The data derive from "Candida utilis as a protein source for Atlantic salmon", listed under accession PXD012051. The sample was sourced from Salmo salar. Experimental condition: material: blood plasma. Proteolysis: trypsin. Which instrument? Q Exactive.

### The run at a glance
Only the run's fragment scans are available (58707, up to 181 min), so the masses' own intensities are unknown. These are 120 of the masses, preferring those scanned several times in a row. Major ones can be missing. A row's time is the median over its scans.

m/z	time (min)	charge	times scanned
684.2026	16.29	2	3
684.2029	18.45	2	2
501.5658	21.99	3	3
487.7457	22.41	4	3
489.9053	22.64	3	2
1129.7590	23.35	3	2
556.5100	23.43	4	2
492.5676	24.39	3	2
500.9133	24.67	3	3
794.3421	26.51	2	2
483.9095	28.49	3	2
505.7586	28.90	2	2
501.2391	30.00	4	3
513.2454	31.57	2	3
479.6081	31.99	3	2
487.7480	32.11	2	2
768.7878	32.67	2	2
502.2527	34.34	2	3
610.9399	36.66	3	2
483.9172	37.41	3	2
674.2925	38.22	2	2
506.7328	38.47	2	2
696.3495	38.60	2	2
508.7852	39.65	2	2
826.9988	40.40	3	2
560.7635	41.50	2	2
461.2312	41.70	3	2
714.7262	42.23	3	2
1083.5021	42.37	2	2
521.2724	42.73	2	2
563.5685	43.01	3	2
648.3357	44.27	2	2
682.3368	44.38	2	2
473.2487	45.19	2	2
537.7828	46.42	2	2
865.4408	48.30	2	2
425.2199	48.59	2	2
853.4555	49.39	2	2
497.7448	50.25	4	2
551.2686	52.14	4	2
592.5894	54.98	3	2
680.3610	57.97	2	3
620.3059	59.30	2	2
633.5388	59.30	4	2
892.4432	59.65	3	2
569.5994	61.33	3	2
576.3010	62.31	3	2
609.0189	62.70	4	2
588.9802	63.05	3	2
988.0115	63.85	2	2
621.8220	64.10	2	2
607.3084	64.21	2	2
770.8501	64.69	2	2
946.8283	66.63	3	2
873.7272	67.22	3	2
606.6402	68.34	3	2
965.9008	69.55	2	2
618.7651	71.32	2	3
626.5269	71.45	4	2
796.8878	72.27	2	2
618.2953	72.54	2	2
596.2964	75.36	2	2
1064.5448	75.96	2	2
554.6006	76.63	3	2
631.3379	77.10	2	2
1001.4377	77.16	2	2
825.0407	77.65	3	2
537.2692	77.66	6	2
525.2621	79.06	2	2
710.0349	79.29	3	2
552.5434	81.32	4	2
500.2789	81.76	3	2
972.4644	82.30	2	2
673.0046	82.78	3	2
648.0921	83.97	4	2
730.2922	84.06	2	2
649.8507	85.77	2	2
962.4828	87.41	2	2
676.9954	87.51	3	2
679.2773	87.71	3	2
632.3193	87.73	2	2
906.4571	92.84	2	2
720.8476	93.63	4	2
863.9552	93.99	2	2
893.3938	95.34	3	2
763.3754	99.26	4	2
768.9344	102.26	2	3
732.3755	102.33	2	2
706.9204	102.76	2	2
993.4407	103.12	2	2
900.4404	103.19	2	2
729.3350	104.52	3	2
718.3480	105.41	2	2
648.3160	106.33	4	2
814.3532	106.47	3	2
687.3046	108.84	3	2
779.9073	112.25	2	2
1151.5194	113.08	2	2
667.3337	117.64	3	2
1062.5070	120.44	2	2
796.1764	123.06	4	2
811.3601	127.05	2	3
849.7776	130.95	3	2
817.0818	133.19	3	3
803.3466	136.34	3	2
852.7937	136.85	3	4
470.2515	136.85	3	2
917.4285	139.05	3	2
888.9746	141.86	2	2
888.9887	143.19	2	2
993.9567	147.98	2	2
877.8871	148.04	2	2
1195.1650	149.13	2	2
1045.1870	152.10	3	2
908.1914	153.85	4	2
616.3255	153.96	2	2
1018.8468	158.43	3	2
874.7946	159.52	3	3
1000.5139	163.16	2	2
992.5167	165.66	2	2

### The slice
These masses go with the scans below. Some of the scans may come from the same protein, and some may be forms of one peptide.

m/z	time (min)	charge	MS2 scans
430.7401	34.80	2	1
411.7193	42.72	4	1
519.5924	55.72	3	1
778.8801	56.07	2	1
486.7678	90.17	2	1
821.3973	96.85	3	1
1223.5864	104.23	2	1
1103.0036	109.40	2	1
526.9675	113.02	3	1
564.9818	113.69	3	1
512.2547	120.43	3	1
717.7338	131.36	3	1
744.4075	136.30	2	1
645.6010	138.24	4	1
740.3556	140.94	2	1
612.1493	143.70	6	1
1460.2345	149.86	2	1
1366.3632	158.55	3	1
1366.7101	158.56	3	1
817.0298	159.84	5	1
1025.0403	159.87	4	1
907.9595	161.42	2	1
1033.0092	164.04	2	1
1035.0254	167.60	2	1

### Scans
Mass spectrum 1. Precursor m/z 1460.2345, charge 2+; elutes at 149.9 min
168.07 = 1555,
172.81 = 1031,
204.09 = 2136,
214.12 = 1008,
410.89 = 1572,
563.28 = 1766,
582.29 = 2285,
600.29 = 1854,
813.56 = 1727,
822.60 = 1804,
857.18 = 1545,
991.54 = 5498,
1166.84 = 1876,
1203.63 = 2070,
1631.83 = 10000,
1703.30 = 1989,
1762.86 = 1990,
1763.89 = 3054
What it could be: {"GTEAAAVTTIEIMPMSLPDTIMLNRPF": "60%"}
Assigned peaks: [(1631.83, "y14+"), (991.54, "y8+"), (582.29, "b7-H2O+"), (1203.63, "y10+"), (1762.86, "y15+"), (600.29, "b7+"), (214.12, "int AAA")]

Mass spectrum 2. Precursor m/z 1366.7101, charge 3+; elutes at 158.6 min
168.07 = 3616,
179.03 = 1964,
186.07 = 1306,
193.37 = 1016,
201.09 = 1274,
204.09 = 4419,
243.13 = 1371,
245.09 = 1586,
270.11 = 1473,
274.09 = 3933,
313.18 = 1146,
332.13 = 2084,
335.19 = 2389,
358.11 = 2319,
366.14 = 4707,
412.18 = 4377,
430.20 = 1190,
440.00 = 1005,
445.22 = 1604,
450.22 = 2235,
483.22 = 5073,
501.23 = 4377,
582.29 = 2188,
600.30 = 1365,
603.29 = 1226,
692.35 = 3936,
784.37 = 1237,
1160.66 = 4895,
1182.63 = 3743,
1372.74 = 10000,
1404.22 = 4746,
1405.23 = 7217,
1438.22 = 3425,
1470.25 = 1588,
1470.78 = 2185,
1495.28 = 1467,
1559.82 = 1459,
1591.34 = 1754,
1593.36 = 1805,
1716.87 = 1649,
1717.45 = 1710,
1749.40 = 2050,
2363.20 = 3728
What it could be: {"GTEAAAVTTIEIMPMSLPDTIM[+15.9949]LNRPFLLFILEDSTK at M+3": "25%", "GTEAAAVTTIEIMPM[+15.9949]SLPDTIMLNRPFLLFILEDSTK at M+3": "20%", "GTEAAAVTTIEIMPMSLPDTIM[+15.9949]LN[+0.9840]RPFLLFILEDSTK at M+2": "5%"}
Assigned peaks (first sequence): [(483.22, "b6-H2O+"), (1160.66, "y10-H2O+"), (1404.22, "y24++"), (412.18, "b5-H2O+"), (501.23, "b6+"), (692.35, "y6+"), (335.19, "y3+"), (450.22, "y4+"), (582.29, "b7-H2O+"), (1716.87, "b17+"), (270.11, "b3-H2O+"), (600.30, "b7+"), (784.37, "b9-H2O+"), (430.20, "b5+")]

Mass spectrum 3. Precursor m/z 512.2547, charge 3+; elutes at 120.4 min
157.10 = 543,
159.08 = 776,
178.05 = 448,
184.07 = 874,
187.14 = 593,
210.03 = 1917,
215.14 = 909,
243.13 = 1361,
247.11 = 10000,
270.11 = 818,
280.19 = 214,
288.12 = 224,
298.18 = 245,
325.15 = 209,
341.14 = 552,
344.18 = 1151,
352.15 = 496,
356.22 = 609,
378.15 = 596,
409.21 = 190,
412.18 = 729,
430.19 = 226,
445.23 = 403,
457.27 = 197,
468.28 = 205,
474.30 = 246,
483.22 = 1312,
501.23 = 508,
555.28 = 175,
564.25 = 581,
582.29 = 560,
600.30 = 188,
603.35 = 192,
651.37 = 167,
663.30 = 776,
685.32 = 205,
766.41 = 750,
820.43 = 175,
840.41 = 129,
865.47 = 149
What it could be: {"GTEAAAVTTIEIMPM": "99%"}
Assigned peaks: [(247.11, "y2+"), (243.13, "int IE"), (483.22, "b6-H2O+"), (344.18, "int TIE"), (215.14, "int TI"), (270.11, "b3-H2O+"), (159.08, "b2+"), (412.18, "b5-H2O+"), (356.22, "int IEI"), (378.15, "y3+"), (187.14, "int TI-CO"), (582.29, "b7-H2O+"), (341.14, "b4-H2O+"), (501.23, "b6+"), (430.19, "b5+"), (288.12, "b3+"), (457.27, "int TIEI"), (600.30, "b7+")]

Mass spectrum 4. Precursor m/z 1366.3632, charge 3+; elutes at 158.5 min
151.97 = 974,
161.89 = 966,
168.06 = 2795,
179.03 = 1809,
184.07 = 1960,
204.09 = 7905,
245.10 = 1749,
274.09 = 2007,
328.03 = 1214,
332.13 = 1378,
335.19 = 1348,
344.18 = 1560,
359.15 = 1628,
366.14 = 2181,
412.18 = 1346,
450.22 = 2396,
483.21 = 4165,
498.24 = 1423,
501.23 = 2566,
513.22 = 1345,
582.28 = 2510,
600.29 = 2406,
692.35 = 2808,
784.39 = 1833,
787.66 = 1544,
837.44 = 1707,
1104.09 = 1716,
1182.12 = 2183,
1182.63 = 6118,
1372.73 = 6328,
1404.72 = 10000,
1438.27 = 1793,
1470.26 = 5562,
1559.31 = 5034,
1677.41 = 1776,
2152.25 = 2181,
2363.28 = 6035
What it could be: {"GTEAAAVTTIEIM[+15.9949]PMSLPDTIMLN[+0.9840]RPFLLFILEDSTK at M+1": "35%", "GTEAAAVTTIEIM[+15.9949]PMSLPDTIMLNRPFLLFILEDSTK at M+2": "15%", "GTEAAAVTTIEIMPM[+15.9949]SLPDTIMLNRPFLLFILEDSTK at M+2": "10%"}
Assigned peaks (first sequence): [(1182.63, "y20++"), (1470.26, "y25++"), (483.21, "b6-H2O+"), (692.35, "y6+"), (501.23, "b6+"), (582.28, "b7-H2O+"), (600.29, "b7+"), (450.22, "y4+"), (784.39, "b9-H2O+"), (359.15, "b4+"), (344.18, "int TIE"), (335.19, "y3+"), (412.18, "b5-H2O+")]

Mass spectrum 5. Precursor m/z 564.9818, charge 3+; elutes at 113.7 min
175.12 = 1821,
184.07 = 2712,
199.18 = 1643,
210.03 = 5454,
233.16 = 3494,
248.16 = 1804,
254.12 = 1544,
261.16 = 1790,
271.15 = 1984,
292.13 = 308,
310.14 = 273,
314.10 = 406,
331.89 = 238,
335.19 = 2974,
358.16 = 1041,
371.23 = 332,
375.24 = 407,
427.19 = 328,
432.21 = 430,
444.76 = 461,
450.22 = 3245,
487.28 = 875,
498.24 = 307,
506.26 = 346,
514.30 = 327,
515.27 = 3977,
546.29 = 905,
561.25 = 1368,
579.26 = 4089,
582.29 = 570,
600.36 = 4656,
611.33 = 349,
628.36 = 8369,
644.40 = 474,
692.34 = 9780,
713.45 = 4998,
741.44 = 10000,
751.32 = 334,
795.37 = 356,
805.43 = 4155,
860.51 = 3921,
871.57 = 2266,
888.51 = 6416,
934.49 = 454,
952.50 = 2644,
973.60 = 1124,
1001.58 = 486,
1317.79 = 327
What it could be: {"NRPFLLFILEDSTK": "99%"}
Assigned peaks: [(741.44, "b6+"), (692.34, "y6+"), (628.36, "b5+"), (888.51, "b7+"), (713.45, "a6+"), (600.36, "a5+"), (805.43, "y7+"), (579.26, "y5+"), (515.27, "b4+"), (860.51, "a7+"), (233.16, "int FL-CO"), (450.22, "y4+"), (335.19, "y3+"), (952.50, "y8+"), (271.15, "b2+"), (248.16, "y2+"), (261.16, "int FL"), (254.12, "b2-NH3+"), (561.25, "y5-H2O+"), (358.16, "int LED"), (444.76, "b7++"), (934.49, "y8-H2O+"), (432.21, "y4-H2O+"), (611.33, "b5-NH3+"), (371.23, "b6++"), (498.24, "b4-NH3+")]

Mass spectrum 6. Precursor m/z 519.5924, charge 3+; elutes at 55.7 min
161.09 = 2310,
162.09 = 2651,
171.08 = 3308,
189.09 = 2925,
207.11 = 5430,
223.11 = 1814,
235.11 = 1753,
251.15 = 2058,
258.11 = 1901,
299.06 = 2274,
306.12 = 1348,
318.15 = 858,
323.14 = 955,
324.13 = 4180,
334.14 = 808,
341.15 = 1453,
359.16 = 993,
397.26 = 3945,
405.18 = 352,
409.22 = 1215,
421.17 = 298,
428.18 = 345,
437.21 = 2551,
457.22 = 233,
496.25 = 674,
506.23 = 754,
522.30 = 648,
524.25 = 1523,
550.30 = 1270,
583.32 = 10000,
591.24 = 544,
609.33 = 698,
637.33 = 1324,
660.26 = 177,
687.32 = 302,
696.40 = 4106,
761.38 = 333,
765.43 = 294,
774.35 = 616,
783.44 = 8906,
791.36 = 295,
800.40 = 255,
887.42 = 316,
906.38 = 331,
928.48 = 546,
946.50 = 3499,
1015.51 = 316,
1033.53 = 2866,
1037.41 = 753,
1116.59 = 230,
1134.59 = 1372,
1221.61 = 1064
What it could be: {"FSTSTSYSLGEHLK": "99%"}
Assigned peaks: [(583.32, "y5+"), (783.44, "y7+"), (207.11, "a2+"), (324.13, "int GEH"), (696.40, "y6+"), (397.26, "y3+"), (946.50, "y8+"), (171.08, "int ST-H2O"), (189.09, "int ST"), (1033.53, "y9+"), (437.21, "int LGEH"), (161.09, "int ST-CO"), (251.15, "int HL"), (235.11, "b2+"), (1134.59, "y10+"), (306.12, "int GEH-H2O"), (1221.61, "y11+"), (318.15, "b3-H2O+"), (928.48, "y8-H2O+"), (405.18, "b4-H2O+"), (1015.51, "y9-H2O+"), (765.43, "y7-H2O+")]

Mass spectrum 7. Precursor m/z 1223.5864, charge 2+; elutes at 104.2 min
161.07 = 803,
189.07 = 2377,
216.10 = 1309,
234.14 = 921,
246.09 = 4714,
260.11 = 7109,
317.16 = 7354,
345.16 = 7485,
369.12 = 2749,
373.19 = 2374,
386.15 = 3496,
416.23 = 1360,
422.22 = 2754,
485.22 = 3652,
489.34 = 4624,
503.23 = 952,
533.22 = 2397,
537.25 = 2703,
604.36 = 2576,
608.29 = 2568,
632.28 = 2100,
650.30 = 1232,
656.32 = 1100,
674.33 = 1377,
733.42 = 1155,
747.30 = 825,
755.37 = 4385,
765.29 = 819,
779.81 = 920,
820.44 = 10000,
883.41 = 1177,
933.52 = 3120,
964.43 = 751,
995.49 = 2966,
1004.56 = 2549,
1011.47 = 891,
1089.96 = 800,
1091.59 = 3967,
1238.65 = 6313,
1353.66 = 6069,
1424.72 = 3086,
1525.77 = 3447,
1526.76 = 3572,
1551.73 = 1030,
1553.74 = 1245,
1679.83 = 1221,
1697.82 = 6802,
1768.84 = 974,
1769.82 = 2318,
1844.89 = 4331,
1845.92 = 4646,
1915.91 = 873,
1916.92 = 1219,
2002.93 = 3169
What it could be: {"GMGVVSAFGDTADFSAISEDTKLK": "90%"}
Assigned peaks: [(820.44, "y7+"), (345.16, "b4+"), (317.16, "a4+"), (1697.82, "y16+"), (1238.65, "y11+"), (246.09, "b3+"), (489.34, "y4+"), (1844.89, "y17+"), (1091.59, "y10+"), (1525.77, "y14+"), (2002.93, "y19+"), (933.52, "y8+"), (1424.72, "y13+"), (604.36, "y5+"), (1004.56, "y9+"), (189.07, "b2+"), (1679.83, "y16-H2O+"), (1916.92, "y18+ 13C"), (733.42, "y6+"), (1915.91, "y18+"), (161.07, "a2+")]

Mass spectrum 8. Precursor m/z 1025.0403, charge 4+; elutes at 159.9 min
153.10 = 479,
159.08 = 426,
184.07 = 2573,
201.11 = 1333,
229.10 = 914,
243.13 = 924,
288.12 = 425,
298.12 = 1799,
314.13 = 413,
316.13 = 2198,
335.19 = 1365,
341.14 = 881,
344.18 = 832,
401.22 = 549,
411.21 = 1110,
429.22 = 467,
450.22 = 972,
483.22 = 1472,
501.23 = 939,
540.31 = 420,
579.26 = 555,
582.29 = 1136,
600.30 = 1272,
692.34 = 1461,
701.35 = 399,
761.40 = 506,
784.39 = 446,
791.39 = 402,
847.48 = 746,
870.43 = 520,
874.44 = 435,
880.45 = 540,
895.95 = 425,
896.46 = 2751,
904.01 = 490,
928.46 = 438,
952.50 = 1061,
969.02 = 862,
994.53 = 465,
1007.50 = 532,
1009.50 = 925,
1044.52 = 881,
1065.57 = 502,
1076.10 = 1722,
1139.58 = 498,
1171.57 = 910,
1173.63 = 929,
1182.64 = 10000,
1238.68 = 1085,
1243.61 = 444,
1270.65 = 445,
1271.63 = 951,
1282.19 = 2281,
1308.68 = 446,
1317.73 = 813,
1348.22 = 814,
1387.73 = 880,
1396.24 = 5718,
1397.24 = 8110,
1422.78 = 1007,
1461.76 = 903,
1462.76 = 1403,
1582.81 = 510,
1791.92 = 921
What it could be: {"GTEAAAVTTIEIM[+15.9949]PMSLPDTIMLNRPFLLFILEDSTK at M+2": "95%"}
Assigned peaks: [(1396.24, "y24++"), (1282.19, "y22++"), (316.13, "int PMS"), (298.12, "int PMS-H2O"), (1076.10, "y18++"), (483.22, "b6-H2O+"), (692.34, "y6+"), (335.19, "y3+"), (600.30, "b7+"), (582.29, "b7-H2O+"), (1238.68, "y21++"), (952.50, "y8+"), (1422.78, "y12+"), (450.22, "y4+"), (501.23, "b6+"), (1173.63, "y20-NH3++"), (341.14, "b4-H2O+"), (1044.52, "b11+"), (1387.73, "y24-NH3++"), (969.02, "y16++"), (344.18, "int TIE"), (579.26, "y5+"), (1065.57, "y9+"), (1139.58, "b12-H2O+"), (429.22, "int PMSL"), (784.39, "b9-H2O+"), (159.08, "b2+"), (288.12, "b3+"), (314.13, "int PDT"), (701.35, "b8+")]

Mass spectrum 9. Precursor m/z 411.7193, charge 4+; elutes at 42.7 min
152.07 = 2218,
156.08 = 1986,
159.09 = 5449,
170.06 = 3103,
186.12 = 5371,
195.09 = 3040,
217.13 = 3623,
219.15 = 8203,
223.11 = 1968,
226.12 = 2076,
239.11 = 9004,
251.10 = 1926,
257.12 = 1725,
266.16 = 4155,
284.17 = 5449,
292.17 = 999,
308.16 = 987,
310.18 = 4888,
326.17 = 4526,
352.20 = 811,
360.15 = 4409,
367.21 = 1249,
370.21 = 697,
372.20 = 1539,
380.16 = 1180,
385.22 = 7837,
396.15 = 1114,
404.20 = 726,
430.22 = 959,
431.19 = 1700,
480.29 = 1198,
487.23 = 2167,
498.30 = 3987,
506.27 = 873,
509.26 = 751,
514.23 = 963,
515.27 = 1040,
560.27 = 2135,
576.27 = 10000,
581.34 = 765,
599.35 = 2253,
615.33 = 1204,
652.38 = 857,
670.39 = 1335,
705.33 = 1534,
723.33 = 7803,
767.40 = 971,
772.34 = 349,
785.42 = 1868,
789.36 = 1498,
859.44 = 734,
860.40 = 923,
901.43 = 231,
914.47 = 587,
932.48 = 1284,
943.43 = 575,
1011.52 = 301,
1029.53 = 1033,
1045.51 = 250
What it could be: {"GKWDKPFDATLTHK": "99%"}
Assigned peaks: [(385.22, "y3+"), (159.09, "imm W"), (284.17, "y2+"), (186.12, "b2+"), (360.15, "int PFD"), (266.16, "y2-H2O+"), (498.30, "y4+"), (599.35, "y5+"), (487.23, "b4+"), (785.42, "y7+"), (431.19, "int PFDA"), (372.20, "b3+"), (670.39, "y6+"), (932.48, "y8+"), (367.21, "y3-H2O+"), (615.33, "b5+"), (480.29, "y4-H2O+"), (515.27, "y9++"), (1029.53, "y9+"), (308.16, "b5++"), (767.40, "y7-H2O+"), (506.27, "y9-H2O++"), (652.38, "y6-H2O+"), (352.20, "int LTH"), (581.34, "y5-H2O+"), (859.44, "b7+"), (914.47, "y8-H2O+"), (1011.52, "y9-H2O+"), (1045.51, "b9+")]

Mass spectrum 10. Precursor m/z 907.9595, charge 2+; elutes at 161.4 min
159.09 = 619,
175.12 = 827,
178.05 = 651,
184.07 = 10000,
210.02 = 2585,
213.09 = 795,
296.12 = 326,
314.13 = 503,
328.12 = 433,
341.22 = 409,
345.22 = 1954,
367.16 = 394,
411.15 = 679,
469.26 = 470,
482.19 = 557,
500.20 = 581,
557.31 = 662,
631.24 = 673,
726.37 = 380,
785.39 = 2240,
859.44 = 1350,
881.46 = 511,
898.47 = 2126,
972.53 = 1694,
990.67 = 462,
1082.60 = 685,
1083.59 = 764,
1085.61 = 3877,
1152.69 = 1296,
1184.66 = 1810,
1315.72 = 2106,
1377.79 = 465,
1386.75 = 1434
What it could be: {"DPDTAMVLINYIFFR": "99%"}
Assigned peaks: [(1085.61, "y8+"), (1315.72, "y10+"), (1184.66, "y9+"), (972.53, "y7+"), (1386.75, "y11+"), (859.44, "y6+"), (175.12, "y1+"), (213.09, "b2+"), (411.15, "b4-H2O+"), (631.24, "b6+"), (500.20, "b5+"), (482.19, "b5-H2O+"), (314.13, "int PDT"), (469.26, "y3+"), (328.12, "b3+"), (341.22, "int LIN")]

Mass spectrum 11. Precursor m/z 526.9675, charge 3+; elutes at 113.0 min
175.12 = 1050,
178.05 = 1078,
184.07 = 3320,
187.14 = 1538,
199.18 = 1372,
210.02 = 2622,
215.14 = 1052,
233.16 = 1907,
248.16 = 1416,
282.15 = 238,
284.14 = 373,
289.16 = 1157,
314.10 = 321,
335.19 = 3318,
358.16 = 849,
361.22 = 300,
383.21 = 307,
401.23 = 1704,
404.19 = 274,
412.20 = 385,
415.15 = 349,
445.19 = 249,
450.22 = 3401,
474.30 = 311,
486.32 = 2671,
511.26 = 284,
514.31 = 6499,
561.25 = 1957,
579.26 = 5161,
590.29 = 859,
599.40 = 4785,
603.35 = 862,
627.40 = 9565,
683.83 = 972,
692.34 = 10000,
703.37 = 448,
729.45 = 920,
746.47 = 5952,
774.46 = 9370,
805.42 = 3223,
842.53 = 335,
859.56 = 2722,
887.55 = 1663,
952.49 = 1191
Relative to scan 5, the neutral mass is about 114.04 Da lighter. The peaks in common include scan 5's y2+, y3+, y4+, y5+, y6+, y7+ and y8+. Moved by the same mass: scan 5's b4+ to 401.23 (b3+ here), b5+ to 514.31 (b4+ here), b6+ to 627.40 (b5+ here), b7+ to 774.46 (b6+ here).
What it could be: {"RPFLLFILEDSTK": "99%"}
Assigned peaks: [(692.34, "y6+"), (627.40, "b5+"), (774.46, "b6+"), (514.31, "b4+"), (746.47, "a6+"), (579.26, "y5+"), (599.40, "a5+"), (450.22, "y4+"), (335.19, "y3+"), (805.42, "y7+"), (859.56, "a7+"), (486.32, "a4+"), (561.25, "y5-H2O+"), (401.23, "b3+"), (887.55, "b7+"), (248.16, "y2+"), (952.49, "y8+"), (358.16, "int LED"), (445.19, "int LEDS")]

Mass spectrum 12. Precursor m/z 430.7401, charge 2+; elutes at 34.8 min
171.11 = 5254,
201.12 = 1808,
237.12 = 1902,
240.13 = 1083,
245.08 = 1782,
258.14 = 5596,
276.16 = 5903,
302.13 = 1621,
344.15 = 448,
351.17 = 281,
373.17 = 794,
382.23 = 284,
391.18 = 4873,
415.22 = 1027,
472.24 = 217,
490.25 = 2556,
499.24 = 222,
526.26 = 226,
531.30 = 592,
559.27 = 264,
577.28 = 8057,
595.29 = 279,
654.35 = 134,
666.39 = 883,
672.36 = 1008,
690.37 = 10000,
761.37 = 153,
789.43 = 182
What it could be: {"AVLSVDEK": "99%"}
Assigned peaks: [(690.37, "y6+"), (577.28, "y5+"), (276.16, "y2+"), (258.14, "y2-H2O+"), (171.11, "b2+"), (391.18, "y3+"), (490.25, "y4+"), (201.12, "int LS"), (245.08, "int DE"), (302.13, "int SVD"), (415.22, "int LSVD"), (672.36, "y6-H2O+"), (373.17, "y3-H2O+"), (344.15, "int VDE"), (559.27, "y5-H2O+"), (472.24, "y4-H2O+")]

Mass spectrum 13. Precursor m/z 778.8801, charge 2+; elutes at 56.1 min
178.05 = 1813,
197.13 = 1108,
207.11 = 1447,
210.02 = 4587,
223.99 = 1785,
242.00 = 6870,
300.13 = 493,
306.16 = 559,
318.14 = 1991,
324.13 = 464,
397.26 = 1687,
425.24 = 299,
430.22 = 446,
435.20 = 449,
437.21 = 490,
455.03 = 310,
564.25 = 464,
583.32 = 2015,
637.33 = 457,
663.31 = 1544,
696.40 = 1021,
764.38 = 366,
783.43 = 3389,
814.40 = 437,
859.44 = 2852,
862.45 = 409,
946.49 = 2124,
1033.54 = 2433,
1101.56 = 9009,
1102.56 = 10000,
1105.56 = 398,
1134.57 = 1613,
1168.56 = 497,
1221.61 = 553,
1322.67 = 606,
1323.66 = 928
Same neutral mass as scan 6, in a different charge state and at about the same time. Recurring here: scan 6's y3+, y5+, y6+, y7+, y8+, y9+, y10+ and y11+.
What it could be: {"FSTSTSYSLGEHLK": "99%"}
Assigned peaks: [(783.43, "y7+"), (1033.54, "y9+"), (946.49, "y8+"), (583.32, "y5+"), (318.14, "b3-H2O+"), (397.26, "y3+"), (1134.57, "y10+"), (207.11, "a2+"), (696.40, "y6+"), (1322.67, "y12+"), (1221.61, "y11+"), (437.21, "int LGEH"), (324.13, "int GEH")]

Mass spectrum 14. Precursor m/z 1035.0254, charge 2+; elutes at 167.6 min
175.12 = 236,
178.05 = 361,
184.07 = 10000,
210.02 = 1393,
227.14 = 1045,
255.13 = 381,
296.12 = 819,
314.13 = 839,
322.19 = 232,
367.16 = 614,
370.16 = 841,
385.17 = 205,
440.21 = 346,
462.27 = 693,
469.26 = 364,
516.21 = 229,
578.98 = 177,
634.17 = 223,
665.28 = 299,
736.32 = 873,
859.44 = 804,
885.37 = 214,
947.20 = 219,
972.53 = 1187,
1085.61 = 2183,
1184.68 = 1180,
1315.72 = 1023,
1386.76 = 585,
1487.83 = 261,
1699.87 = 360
Relative to scan 10, this peptide measures about 254.13 Da heavier. The peaks in common include that scan's y1+, y3+, y6+, y7+, y8+, y9+, y10+ and y11+. Shifted by that mass: scan 10's b6+ to 885.37 (b8+ here).
What it could be: {"[+26.0157]-DLDPDTAMVLINYIFFR": "85%"}
Assigned peaks: [(1085.61, "y8+"), (972.53, "y7+"), (1184.68, "y9+"), (227.14, "a2+"), (1315.72, "y10+"), (736.32, "b7-H2O+"), (370.16, "b3+"), (314.13, "int PDT"), (296.12, "int PDT-H2O"), (859.44, "y6+"), (1386.76, "y11+"), (255.13, "b2+"), (469.26, "y3+"), (1699.87, "y14+"), (665.28, "b6-H2O+"), (175.12, "y1+"), (322.19, "y2+"), (516.21, "int PDTAM"), (885.37, "b8+"), (385.17, "int PDTA")]

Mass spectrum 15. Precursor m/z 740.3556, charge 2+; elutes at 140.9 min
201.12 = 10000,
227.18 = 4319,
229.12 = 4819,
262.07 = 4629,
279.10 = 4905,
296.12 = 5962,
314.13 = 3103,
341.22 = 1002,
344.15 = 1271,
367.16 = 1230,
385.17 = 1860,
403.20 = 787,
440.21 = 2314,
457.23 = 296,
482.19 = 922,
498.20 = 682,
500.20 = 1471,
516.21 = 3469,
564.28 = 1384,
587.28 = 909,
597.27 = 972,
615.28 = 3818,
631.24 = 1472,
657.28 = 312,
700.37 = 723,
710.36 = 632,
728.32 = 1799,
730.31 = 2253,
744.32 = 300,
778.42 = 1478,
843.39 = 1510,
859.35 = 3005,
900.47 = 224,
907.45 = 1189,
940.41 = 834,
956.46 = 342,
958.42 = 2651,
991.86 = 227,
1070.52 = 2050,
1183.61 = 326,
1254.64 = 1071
What it could be: {"DLDPDTAMVLINY": "99%"}
Assigned peaks: [(201.12, "a2+"), (296.12, "y2+"), (279.10, "y2-NH3+"), (229.12, "b2+"), (227.18, "int LI"), (615.28, "int PDTAMV"), (516.21, "int PDTAM"), (314.13, "int PDT"), (859.35, "b8+"), (958.42, "b9+"), (385.17, "int PDTA"), (344.15, "b3+"), (907.45, "y8-NH3+"), (341.22, "int LIN"), (940.41, "b9-H2O+"), (403.20, "int TAMV"), (657.28, "b6+")]

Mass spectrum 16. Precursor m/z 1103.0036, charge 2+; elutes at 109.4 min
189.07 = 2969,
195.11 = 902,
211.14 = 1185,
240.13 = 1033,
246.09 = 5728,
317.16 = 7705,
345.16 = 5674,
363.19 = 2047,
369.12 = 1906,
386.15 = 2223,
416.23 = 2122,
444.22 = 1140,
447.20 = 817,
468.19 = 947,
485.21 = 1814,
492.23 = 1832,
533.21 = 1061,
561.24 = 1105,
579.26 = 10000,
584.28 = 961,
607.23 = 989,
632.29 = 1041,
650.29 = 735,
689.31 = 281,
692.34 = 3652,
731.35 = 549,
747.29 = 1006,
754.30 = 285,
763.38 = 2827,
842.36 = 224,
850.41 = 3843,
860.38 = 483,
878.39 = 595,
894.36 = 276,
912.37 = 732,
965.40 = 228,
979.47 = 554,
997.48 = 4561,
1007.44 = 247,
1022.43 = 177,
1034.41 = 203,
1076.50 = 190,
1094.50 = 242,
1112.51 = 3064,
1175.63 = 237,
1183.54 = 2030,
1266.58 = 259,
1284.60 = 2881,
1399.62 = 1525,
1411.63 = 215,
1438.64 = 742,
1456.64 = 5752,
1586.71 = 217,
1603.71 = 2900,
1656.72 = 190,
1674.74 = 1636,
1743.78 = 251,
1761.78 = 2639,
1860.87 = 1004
Relative to scan 7, this peptide measures about 241.17 Da lighter. Shared peaks include scan 7's b2+, b3+ and b4+. Moved by the same mass: scan 7's y5+ to 363.19 (y3+ here), y7+ to 579.26 (y5+ here), y8+ to 692.34 (y6+ here), y9+ to 763.38 (y7+ here), y10+ to 850.41 (y8+ here).
What it could be: {"GMGVVSAFGDTADFSAISEDTK": "99%"}
Assigned peaks: [(579.26, "y5+"), (317.16, "a4+"), (1456.64, "y14+"), (246.09, "b3+"), (345.16, "b4+"), (997.48, "y9+"), (850.41, "y8+"), (692.34, "y6+"), (1112.51, "y10+"), (189.07, "b2+"), (1603.71, "y15+"), (1284.60, "y12+"), (763.38, "y7+"), (1761.78, "y17+"), (416.23, "a5+"), (363.19, "y3+"), (1183.54, "y11+"), (492.23, "y4+"), (1674.74, "y16+"), (1399.62, "y13+"), (444.22, "b5+"), (584.28, "b7-H2O+"), (1438.64, "y14-H2O+"), (979.47, "y9-H2O+"), (731.35, "b8-H2O+"), (1266.58, "y12-H2O+"), (1743.78, "y17-H2O+"), (1094.50, "parent-NH3++"), (1656.72, "y16-H2O+")]

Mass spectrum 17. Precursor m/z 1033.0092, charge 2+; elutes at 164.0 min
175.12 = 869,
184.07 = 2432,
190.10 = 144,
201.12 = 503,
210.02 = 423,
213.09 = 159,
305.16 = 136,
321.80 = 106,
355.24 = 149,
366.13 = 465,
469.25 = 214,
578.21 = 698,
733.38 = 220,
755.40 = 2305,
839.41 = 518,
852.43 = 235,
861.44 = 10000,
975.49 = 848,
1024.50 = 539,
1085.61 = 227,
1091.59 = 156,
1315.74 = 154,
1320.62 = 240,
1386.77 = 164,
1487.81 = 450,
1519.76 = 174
Compared with scan 14, this peptide measures about 4.03 Da lighter. Recurring here: that scan's y1+, y3+, y8+, y10+ and y11+. Moved by the same mass: scan 14's b3+ to 366.13.
What it could be: {"DLDPDTAMVLINYIFFR with a sodium ion in place of a proton (+21.982 Da); the site is not settled": "90%"}
Assigned peaks: [(175.12, "y1+"), (578.21, "b5+"), (1024.50, "parent-NH3++"), (366.13, "b3+"), (1487.81, "y12+"), (1320.62, "b12+"), (1085.61, "y8+"), (469.25, "y3+"), (1386.77, "y11+"), (1315.74, "y10+"), (305.16, "y2-NH3+")]

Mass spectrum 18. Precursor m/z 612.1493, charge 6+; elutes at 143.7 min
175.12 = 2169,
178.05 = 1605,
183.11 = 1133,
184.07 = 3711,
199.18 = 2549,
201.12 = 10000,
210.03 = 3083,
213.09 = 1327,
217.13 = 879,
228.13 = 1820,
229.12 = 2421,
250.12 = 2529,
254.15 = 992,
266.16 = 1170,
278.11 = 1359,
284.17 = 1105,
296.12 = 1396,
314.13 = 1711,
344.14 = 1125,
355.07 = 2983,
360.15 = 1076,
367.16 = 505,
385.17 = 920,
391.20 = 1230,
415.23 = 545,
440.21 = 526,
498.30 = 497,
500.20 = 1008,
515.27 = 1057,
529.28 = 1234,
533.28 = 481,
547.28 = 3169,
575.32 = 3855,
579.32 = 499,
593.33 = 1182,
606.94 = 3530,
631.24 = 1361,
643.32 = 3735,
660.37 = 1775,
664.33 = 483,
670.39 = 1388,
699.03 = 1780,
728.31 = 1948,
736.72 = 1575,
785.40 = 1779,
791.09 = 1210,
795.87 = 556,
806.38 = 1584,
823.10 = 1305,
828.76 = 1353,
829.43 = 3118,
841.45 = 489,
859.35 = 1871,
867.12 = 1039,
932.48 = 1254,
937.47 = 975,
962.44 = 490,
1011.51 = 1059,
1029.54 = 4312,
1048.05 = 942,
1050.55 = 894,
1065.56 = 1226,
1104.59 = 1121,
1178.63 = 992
Against scan 9, the neutral mass is about 2024.00 Da heavier. The peaks in common include that scan's y2+, y4+, y6+, y8+, y9+ and y9++.
What it could be: {"DLDPDTAMVLINYIFFRGKWDKPFDATLTHK": "90%"}
Assigned peaks: [(201.12, "a2+"), (1029.54, "y9+"), (229.12, "b2+"), (728.31, "b7+"), (859.35, "b8+"), (314.13, "int PDT"), (296.12, "int PDT-H2O"), (670.39, "y6+"), (828.76, "y20+++"), (932.48, "y8+"), (391.20, "int INY"), (266.16, "y2-H2O+"), (344.14, "b3+"), (284.17, "y2+"), (360.15, "int PFD"), (515.27, "y9++"), (385.17, "int PDTA"), (415.23, "int AMVL"), (579.32, "y10++"), (498.30, "y4+")]

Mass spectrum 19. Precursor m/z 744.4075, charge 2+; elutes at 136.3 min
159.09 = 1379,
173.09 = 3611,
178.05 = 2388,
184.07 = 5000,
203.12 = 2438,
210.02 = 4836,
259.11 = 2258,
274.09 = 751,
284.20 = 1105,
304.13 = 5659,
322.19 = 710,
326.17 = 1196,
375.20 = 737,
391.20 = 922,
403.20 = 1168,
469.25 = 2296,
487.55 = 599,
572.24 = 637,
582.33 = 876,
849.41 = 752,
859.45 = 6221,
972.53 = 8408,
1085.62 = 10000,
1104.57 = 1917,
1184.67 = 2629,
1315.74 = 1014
Relative to scan 10, this peptide measures about 327.10 Da lighter. Recurring here: that scan's y3+, y6+, y7+, y8+, y9+ and y10+. Shifted by that mass: that scan's b5+ to 173.09 (b2+ here), b6+ to 304.13 (b3+ here).
What it could be: {"TAMVLINYIFFR": "99%"}
Assigned peaks: [(1085.62, "y8+"), (972.53, "y7+"), (859.45, "y6+"), (304.13, "b3+"), (173.09, "b2+"), (1184.67, "y9+"), (469.25, "y3+"), (403.20, "b4+"), (1315.74, "y10+"), (391.20, "int INY"), (582.33, "y4+"), (322.19, "y2+")]

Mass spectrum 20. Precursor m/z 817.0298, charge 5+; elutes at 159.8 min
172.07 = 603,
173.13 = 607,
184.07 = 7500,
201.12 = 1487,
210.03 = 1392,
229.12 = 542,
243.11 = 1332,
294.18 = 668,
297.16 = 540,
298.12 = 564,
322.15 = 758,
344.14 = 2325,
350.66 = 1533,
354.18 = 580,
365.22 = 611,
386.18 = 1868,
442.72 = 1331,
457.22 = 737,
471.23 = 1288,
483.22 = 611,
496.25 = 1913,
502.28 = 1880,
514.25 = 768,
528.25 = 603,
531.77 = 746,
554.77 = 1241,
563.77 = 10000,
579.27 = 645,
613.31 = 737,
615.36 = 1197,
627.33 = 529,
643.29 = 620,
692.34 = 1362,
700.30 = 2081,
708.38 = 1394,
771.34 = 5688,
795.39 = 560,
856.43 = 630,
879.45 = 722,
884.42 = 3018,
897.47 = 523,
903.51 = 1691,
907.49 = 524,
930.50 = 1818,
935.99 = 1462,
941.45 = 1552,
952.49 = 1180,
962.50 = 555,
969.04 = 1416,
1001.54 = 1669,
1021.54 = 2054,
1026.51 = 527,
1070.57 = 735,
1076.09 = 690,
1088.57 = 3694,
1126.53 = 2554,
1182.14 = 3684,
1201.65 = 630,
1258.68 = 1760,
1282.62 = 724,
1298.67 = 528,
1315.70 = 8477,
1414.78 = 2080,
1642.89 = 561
What it could be: {"GTEAAAVTTIEIMPMSLPDTIMLNRPFLLFILEDSTK at M+2": "60%"}
Assigned peaks: [(1182.14, "y20++"), (903.51, "y15++"), (969.04, "y16++"), (692.34, "y6+"), (952.49, "y8+"), (1076.09, "y18++"), (579.27, "y5+"), (483.22, "b6-H2O+"), (1026.51, "b11-H2O+"), (897.47, "b10-H2O+")]

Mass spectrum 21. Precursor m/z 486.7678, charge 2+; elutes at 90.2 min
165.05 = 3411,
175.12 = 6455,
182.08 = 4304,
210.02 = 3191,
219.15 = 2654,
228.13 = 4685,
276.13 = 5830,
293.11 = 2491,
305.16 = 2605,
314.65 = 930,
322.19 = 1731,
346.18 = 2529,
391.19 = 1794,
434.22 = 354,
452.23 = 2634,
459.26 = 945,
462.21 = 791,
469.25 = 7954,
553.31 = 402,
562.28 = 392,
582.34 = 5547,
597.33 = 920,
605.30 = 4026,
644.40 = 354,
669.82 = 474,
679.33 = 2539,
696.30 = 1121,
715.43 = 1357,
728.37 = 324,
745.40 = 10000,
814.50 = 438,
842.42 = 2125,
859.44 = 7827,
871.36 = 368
Relative to scan 19, the neutral mass is about 515.28 Da lighter. The peaks in common include scan 19's y2+, y3+, y4+ and y6+.
What it could be: {"INYIFFR": "99%"}
Assigned peaks: [(745.40, "y5+"), (469.25, "y3+"), (859.44, "y6+"), (175.12, "y1+"), (582.34, "y4+"), (228.13, "b2+"), (452.23, "y3-NH3+"), (305.16, "y2-NH3+"), (842.42, "y6-NH3+"), (391.19, "b3+"), (322.19, "y2+"), (728.37, "y5-NH3+")]

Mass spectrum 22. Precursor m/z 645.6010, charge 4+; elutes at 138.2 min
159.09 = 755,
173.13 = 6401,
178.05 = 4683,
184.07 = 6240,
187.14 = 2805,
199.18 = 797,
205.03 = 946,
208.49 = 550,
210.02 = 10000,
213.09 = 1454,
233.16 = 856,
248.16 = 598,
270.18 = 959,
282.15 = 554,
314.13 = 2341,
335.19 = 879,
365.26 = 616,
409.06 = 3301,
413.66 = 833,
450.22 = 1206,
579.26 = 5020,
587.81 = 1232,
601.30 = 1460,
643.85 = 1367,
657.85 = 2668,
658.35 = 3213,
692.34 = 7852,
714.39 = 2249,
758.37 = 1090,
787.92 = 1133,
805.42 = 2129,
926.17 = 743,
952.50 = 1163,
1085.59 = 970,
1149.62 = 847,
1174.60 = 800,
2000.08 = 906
Against scan 5, the neutral mass is about 886.45 Da heavier. Shared peaks include scan 5's y2+, y3+, y4+, y5+, y6+, y7+ and y8+.
What it could be: {"SLPDTIM[+15.9949]LNRPFLLFILEDSTK": "75%", "SLPDTIMLNRP[+15.9949]FLLFILEDSTK": "10%"}
Assigned peaks (first sequence): [(692.34, "y6+"), (173.13, "a2+"), (579.26, "y5+"), (314.13, "int PDT"), (805.42, "y7+"), (450.22, "y4+"), (952.50, "y8+"), (270.18, "a3+"), (335.19, "y3+"), (248.16, "y2+")]

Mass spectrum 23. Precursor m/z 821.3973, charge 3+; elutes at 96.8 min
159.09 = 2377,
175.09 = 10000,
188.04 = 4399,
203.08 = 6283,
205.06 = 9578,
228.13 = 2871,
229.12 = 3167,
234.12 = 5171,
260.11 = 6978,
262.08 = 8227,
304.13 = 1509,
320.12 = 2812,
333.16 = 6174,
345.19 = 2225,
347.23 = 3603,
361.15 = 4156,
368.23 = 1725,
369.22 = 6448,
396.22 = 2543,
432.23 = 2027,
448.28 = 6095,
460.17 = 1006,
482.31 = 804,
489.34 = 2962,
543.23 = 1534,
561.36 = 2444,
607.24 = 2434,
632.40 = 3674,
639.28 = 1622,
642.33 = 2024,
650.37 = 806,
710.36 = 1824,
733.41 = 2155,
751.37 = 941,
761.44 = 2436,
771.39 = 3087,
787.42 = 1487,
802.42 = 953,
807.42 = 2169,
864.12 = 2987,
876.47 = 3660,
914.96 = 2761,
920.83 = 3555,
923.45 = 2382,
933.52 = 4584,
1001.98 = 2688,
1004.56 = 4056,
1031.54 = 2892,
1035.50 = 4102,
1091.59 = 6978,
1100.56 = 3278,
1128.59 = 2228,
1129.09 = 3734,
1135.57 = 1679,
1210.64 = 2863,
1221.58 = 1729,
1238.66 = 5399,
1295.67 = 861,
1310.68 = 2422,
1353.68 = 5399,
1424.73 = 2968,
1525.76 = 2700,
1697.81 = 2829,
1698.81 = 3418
Relative to scan 7, this peptide measures about 16.01 Da heavier. The peaks in common include scan 7's y6+, y8+, y9+, y10+, y11+, y13+, y14+ and y16+.
What it could be: {"GM[+15.9949]GVVSAFGDTADFSAISEDTKLK": "99%"}
Assigned peaks: [(205.06, "b2+"), (262.08, "b3+"), (1091.59, "y10+"), (333.16, "a4+"), (1238.66, "y11+"), (1353.68, "y12+"), (933.52, "y8+"), (361.15, "b4+"), (1004.56, "y9+"), (1698.81, "y16+ 13C"), (1424.73, "y13+"), (489.34, "y4+"), (1697.81, "y16+"), (320.12, "int FGD"), (1525.76, "y14+"), (1001.98, "y19++"), (396.22, "b5-CH4SO+"), (733.41, "y6+"), (304.13, "int M[+15.9949]GV"), (802.42, "y7-H2O+")]

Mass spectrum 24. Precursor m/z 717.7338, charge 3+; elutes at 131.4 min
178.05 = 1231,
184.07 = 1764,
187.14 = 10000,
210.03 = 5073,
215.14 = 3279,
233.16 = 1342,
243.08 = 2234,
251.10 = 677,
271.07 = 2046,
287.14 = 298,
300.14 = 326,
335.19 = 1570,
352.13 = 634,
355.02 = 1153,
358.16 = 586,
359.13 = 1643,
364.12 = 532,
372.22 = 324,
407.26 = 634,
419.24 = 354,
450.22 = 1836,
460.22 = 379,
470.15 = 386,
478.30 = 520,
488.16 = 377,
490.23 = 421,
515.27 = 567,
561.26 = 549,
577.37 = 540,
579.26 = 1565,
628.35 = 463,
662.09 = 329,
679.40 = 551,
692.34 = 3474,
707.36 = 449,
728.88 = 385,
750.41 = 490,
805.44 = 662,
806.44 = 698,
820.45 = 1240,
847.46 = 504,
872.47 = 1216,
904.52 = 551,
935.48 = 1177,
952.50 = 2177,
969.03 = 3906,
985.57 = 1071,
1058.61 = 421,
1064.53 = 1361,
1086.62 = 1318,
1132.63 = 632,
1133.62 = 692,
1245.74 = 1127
Relative to scan 5, this peptide measures about 458.26 Da heavier. Shared peaks include scan 5's y3+, y4+, y5+, y6+, y7+ and y8+. Shifted by that mass: scan 5's b5+ to 1086.62 (b9+ here).
What it could be: {"TIMLNRPFLLFILEDSTK": "90%"}
Assigned peaks: [(187.14, "a2+"), (969.03, "y16++"), (692.34, "y6+"), (215.14, "b2+"), (952.50, "y8+"), (450.22, "y4+"), (335.19, "y3+"), (579.26, "y5+"), (1086.62, "b9+"), (935.48, "y8-NH3+"), (805.44, "y7+"), (358.16, "int LED"), (515.27, "int MLNR"), (561.26, "y5-H2O+"), (1058.61, "a9+")]

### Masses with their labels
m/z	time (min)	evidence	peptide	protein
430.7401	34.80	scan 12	AVLSVDEK	Alpha-1-antitrypsin homolog (A0A1S3SAE4)
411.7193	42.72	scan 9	GKWDKPFDATLTHK	Alpha-1-antitrypsin homolog (A0A1S3SAE4)
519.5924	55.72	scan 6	FSTSTSYSLGEHLK	Alpha-1-antitrypsin homolog (A0A1S3SAE4)
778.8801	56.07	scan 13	FSTSTSYSLGEHLK	Alpha-1-antitrypsin homolog (A0A1S3SAE4)
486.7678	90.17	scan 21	INYIFFR	Alpha-1-antitrypsin homolog (A0A1S3SAE4)
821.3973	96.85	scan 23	GM[+15.9949]GVVSAFGDTADFSAISEDTKLK	Alpha-1-antitrypsin homolog (A0A1S3SAE4)
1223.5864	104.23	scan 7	GMGVVSAFGDTADFSAISEDTKLK	Alpha-1-antitrypsin homolog (A0A1S3SAE4)
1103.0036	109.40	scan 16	GMGVVSAFGDTADFSAISEDTK	Alpha-1-antitrypsin homolog (A0A1S3SAE4)
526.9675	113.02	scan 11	RPFLLFILEDSTK	Alpha-1-antitrypsin homolog (A0A1S3SAE4)
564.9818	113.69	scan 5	NRPFLLFILEDSTK	Alpha-1-antitrypsin homolog (A0A1S3SAE4)
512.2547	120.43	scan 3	GTEAAAVTTIEIMPM	Alpha-1-antitrypsin homolog (A0A1S3SAE4)
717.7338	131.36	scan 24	TIMLNRPFLLFILEDSTK	Alpha-1-antitrypsin homolog (A0A1S3SAE4)
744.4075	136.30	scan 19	TAMVLINYIFFR	Alpha-1-antitrypsin homolog (A0A1S3SAE4)
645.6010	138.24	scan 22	SLPDTIM[+15.9949]LNRPFLLFILEDSTK (site uncertain)	Alpha-1-antitrypsin homolog (A0A1S3SAE4)
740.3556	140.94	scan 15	DLDPDTAMVLINY	Alpha-1-antitrypsin homolog (A0A1S3SAE4)
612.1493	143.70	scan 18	DLDPDTAMVLINYIFFRGKWDKPFDATLTHK	Alpha-1-antitrypsin homolog (A0A1S3SAE4)
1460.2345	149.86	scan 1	GTEAAAVTTIEIMPMSLPDTIMLNRPF (uncertain)	Alpha-1-antitrypsin homolog (A0A1S3SAE4), if the peptide is right
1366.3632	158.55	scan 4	GTEAAAVTTIEIM[+15.9949]PMSLPDTIMLN[+0.9840]RPFLLFILEDSTK at M+1 (only a guess)	Alpha-1-antitrypsin homolog (A0A1S3SAE4), if the peptide is right
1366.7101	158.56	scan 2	GTEAAAVTTIEIMPMSLPDTIM[+15.9949]LNRPFLLFILEDSTK at M+3 (only a guess)	Alpha-1-antitrypsin homolog (A0A1S3SAE4), if the peptide is right
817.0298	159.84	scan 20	GTEAAAVTTIEIMPMSLPDTIMLNRPFLLFILEDSTK at M+2 (uncertain)	Alpha-1-antitrypsin homolog (A0A1S3SAE4), if the peptide is right
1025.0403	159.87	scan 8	GTEAAAVTTIEIM[+15.9949]PMSLPDTIMLNRPFLLFILEDSTK at M+2	Alpha-1-antitrypsin homolog (A0A1S3SAE4)
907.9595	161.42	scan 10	DPDTAMVLINYIFFR	Alpha-1-antitrypsin homolog (A0A1S3SAE4)
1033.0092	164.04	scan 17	DLDPDTAMVLINYIFFR with a sodium ion in place of a proton (+21.982 Da) (unlocalised)	Alpha-1-antitrypsin homolog (A0A1S3SAE4)
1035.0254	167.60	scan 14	[+26.0157]-DLDPDTAMVLINYIFFR	Alpha-1-antitrypsin homolog (A0A1S3SAE4)

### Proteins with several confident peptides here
- Scans 3, 5, 6, 7, 8, 9, 10, 11, 12, 13, 14, 15, 16, 17, 18, 19, 21, 22, 23 and 24: 17 peptides of Alpha-1-antitrypsin homolog (LOC106608112, A0A1S3SAE4). These scans cover residues 207-237, 323-360 and 368-412 of its 426 residues. Scans 1, 2, 4 and 20 may belong here too.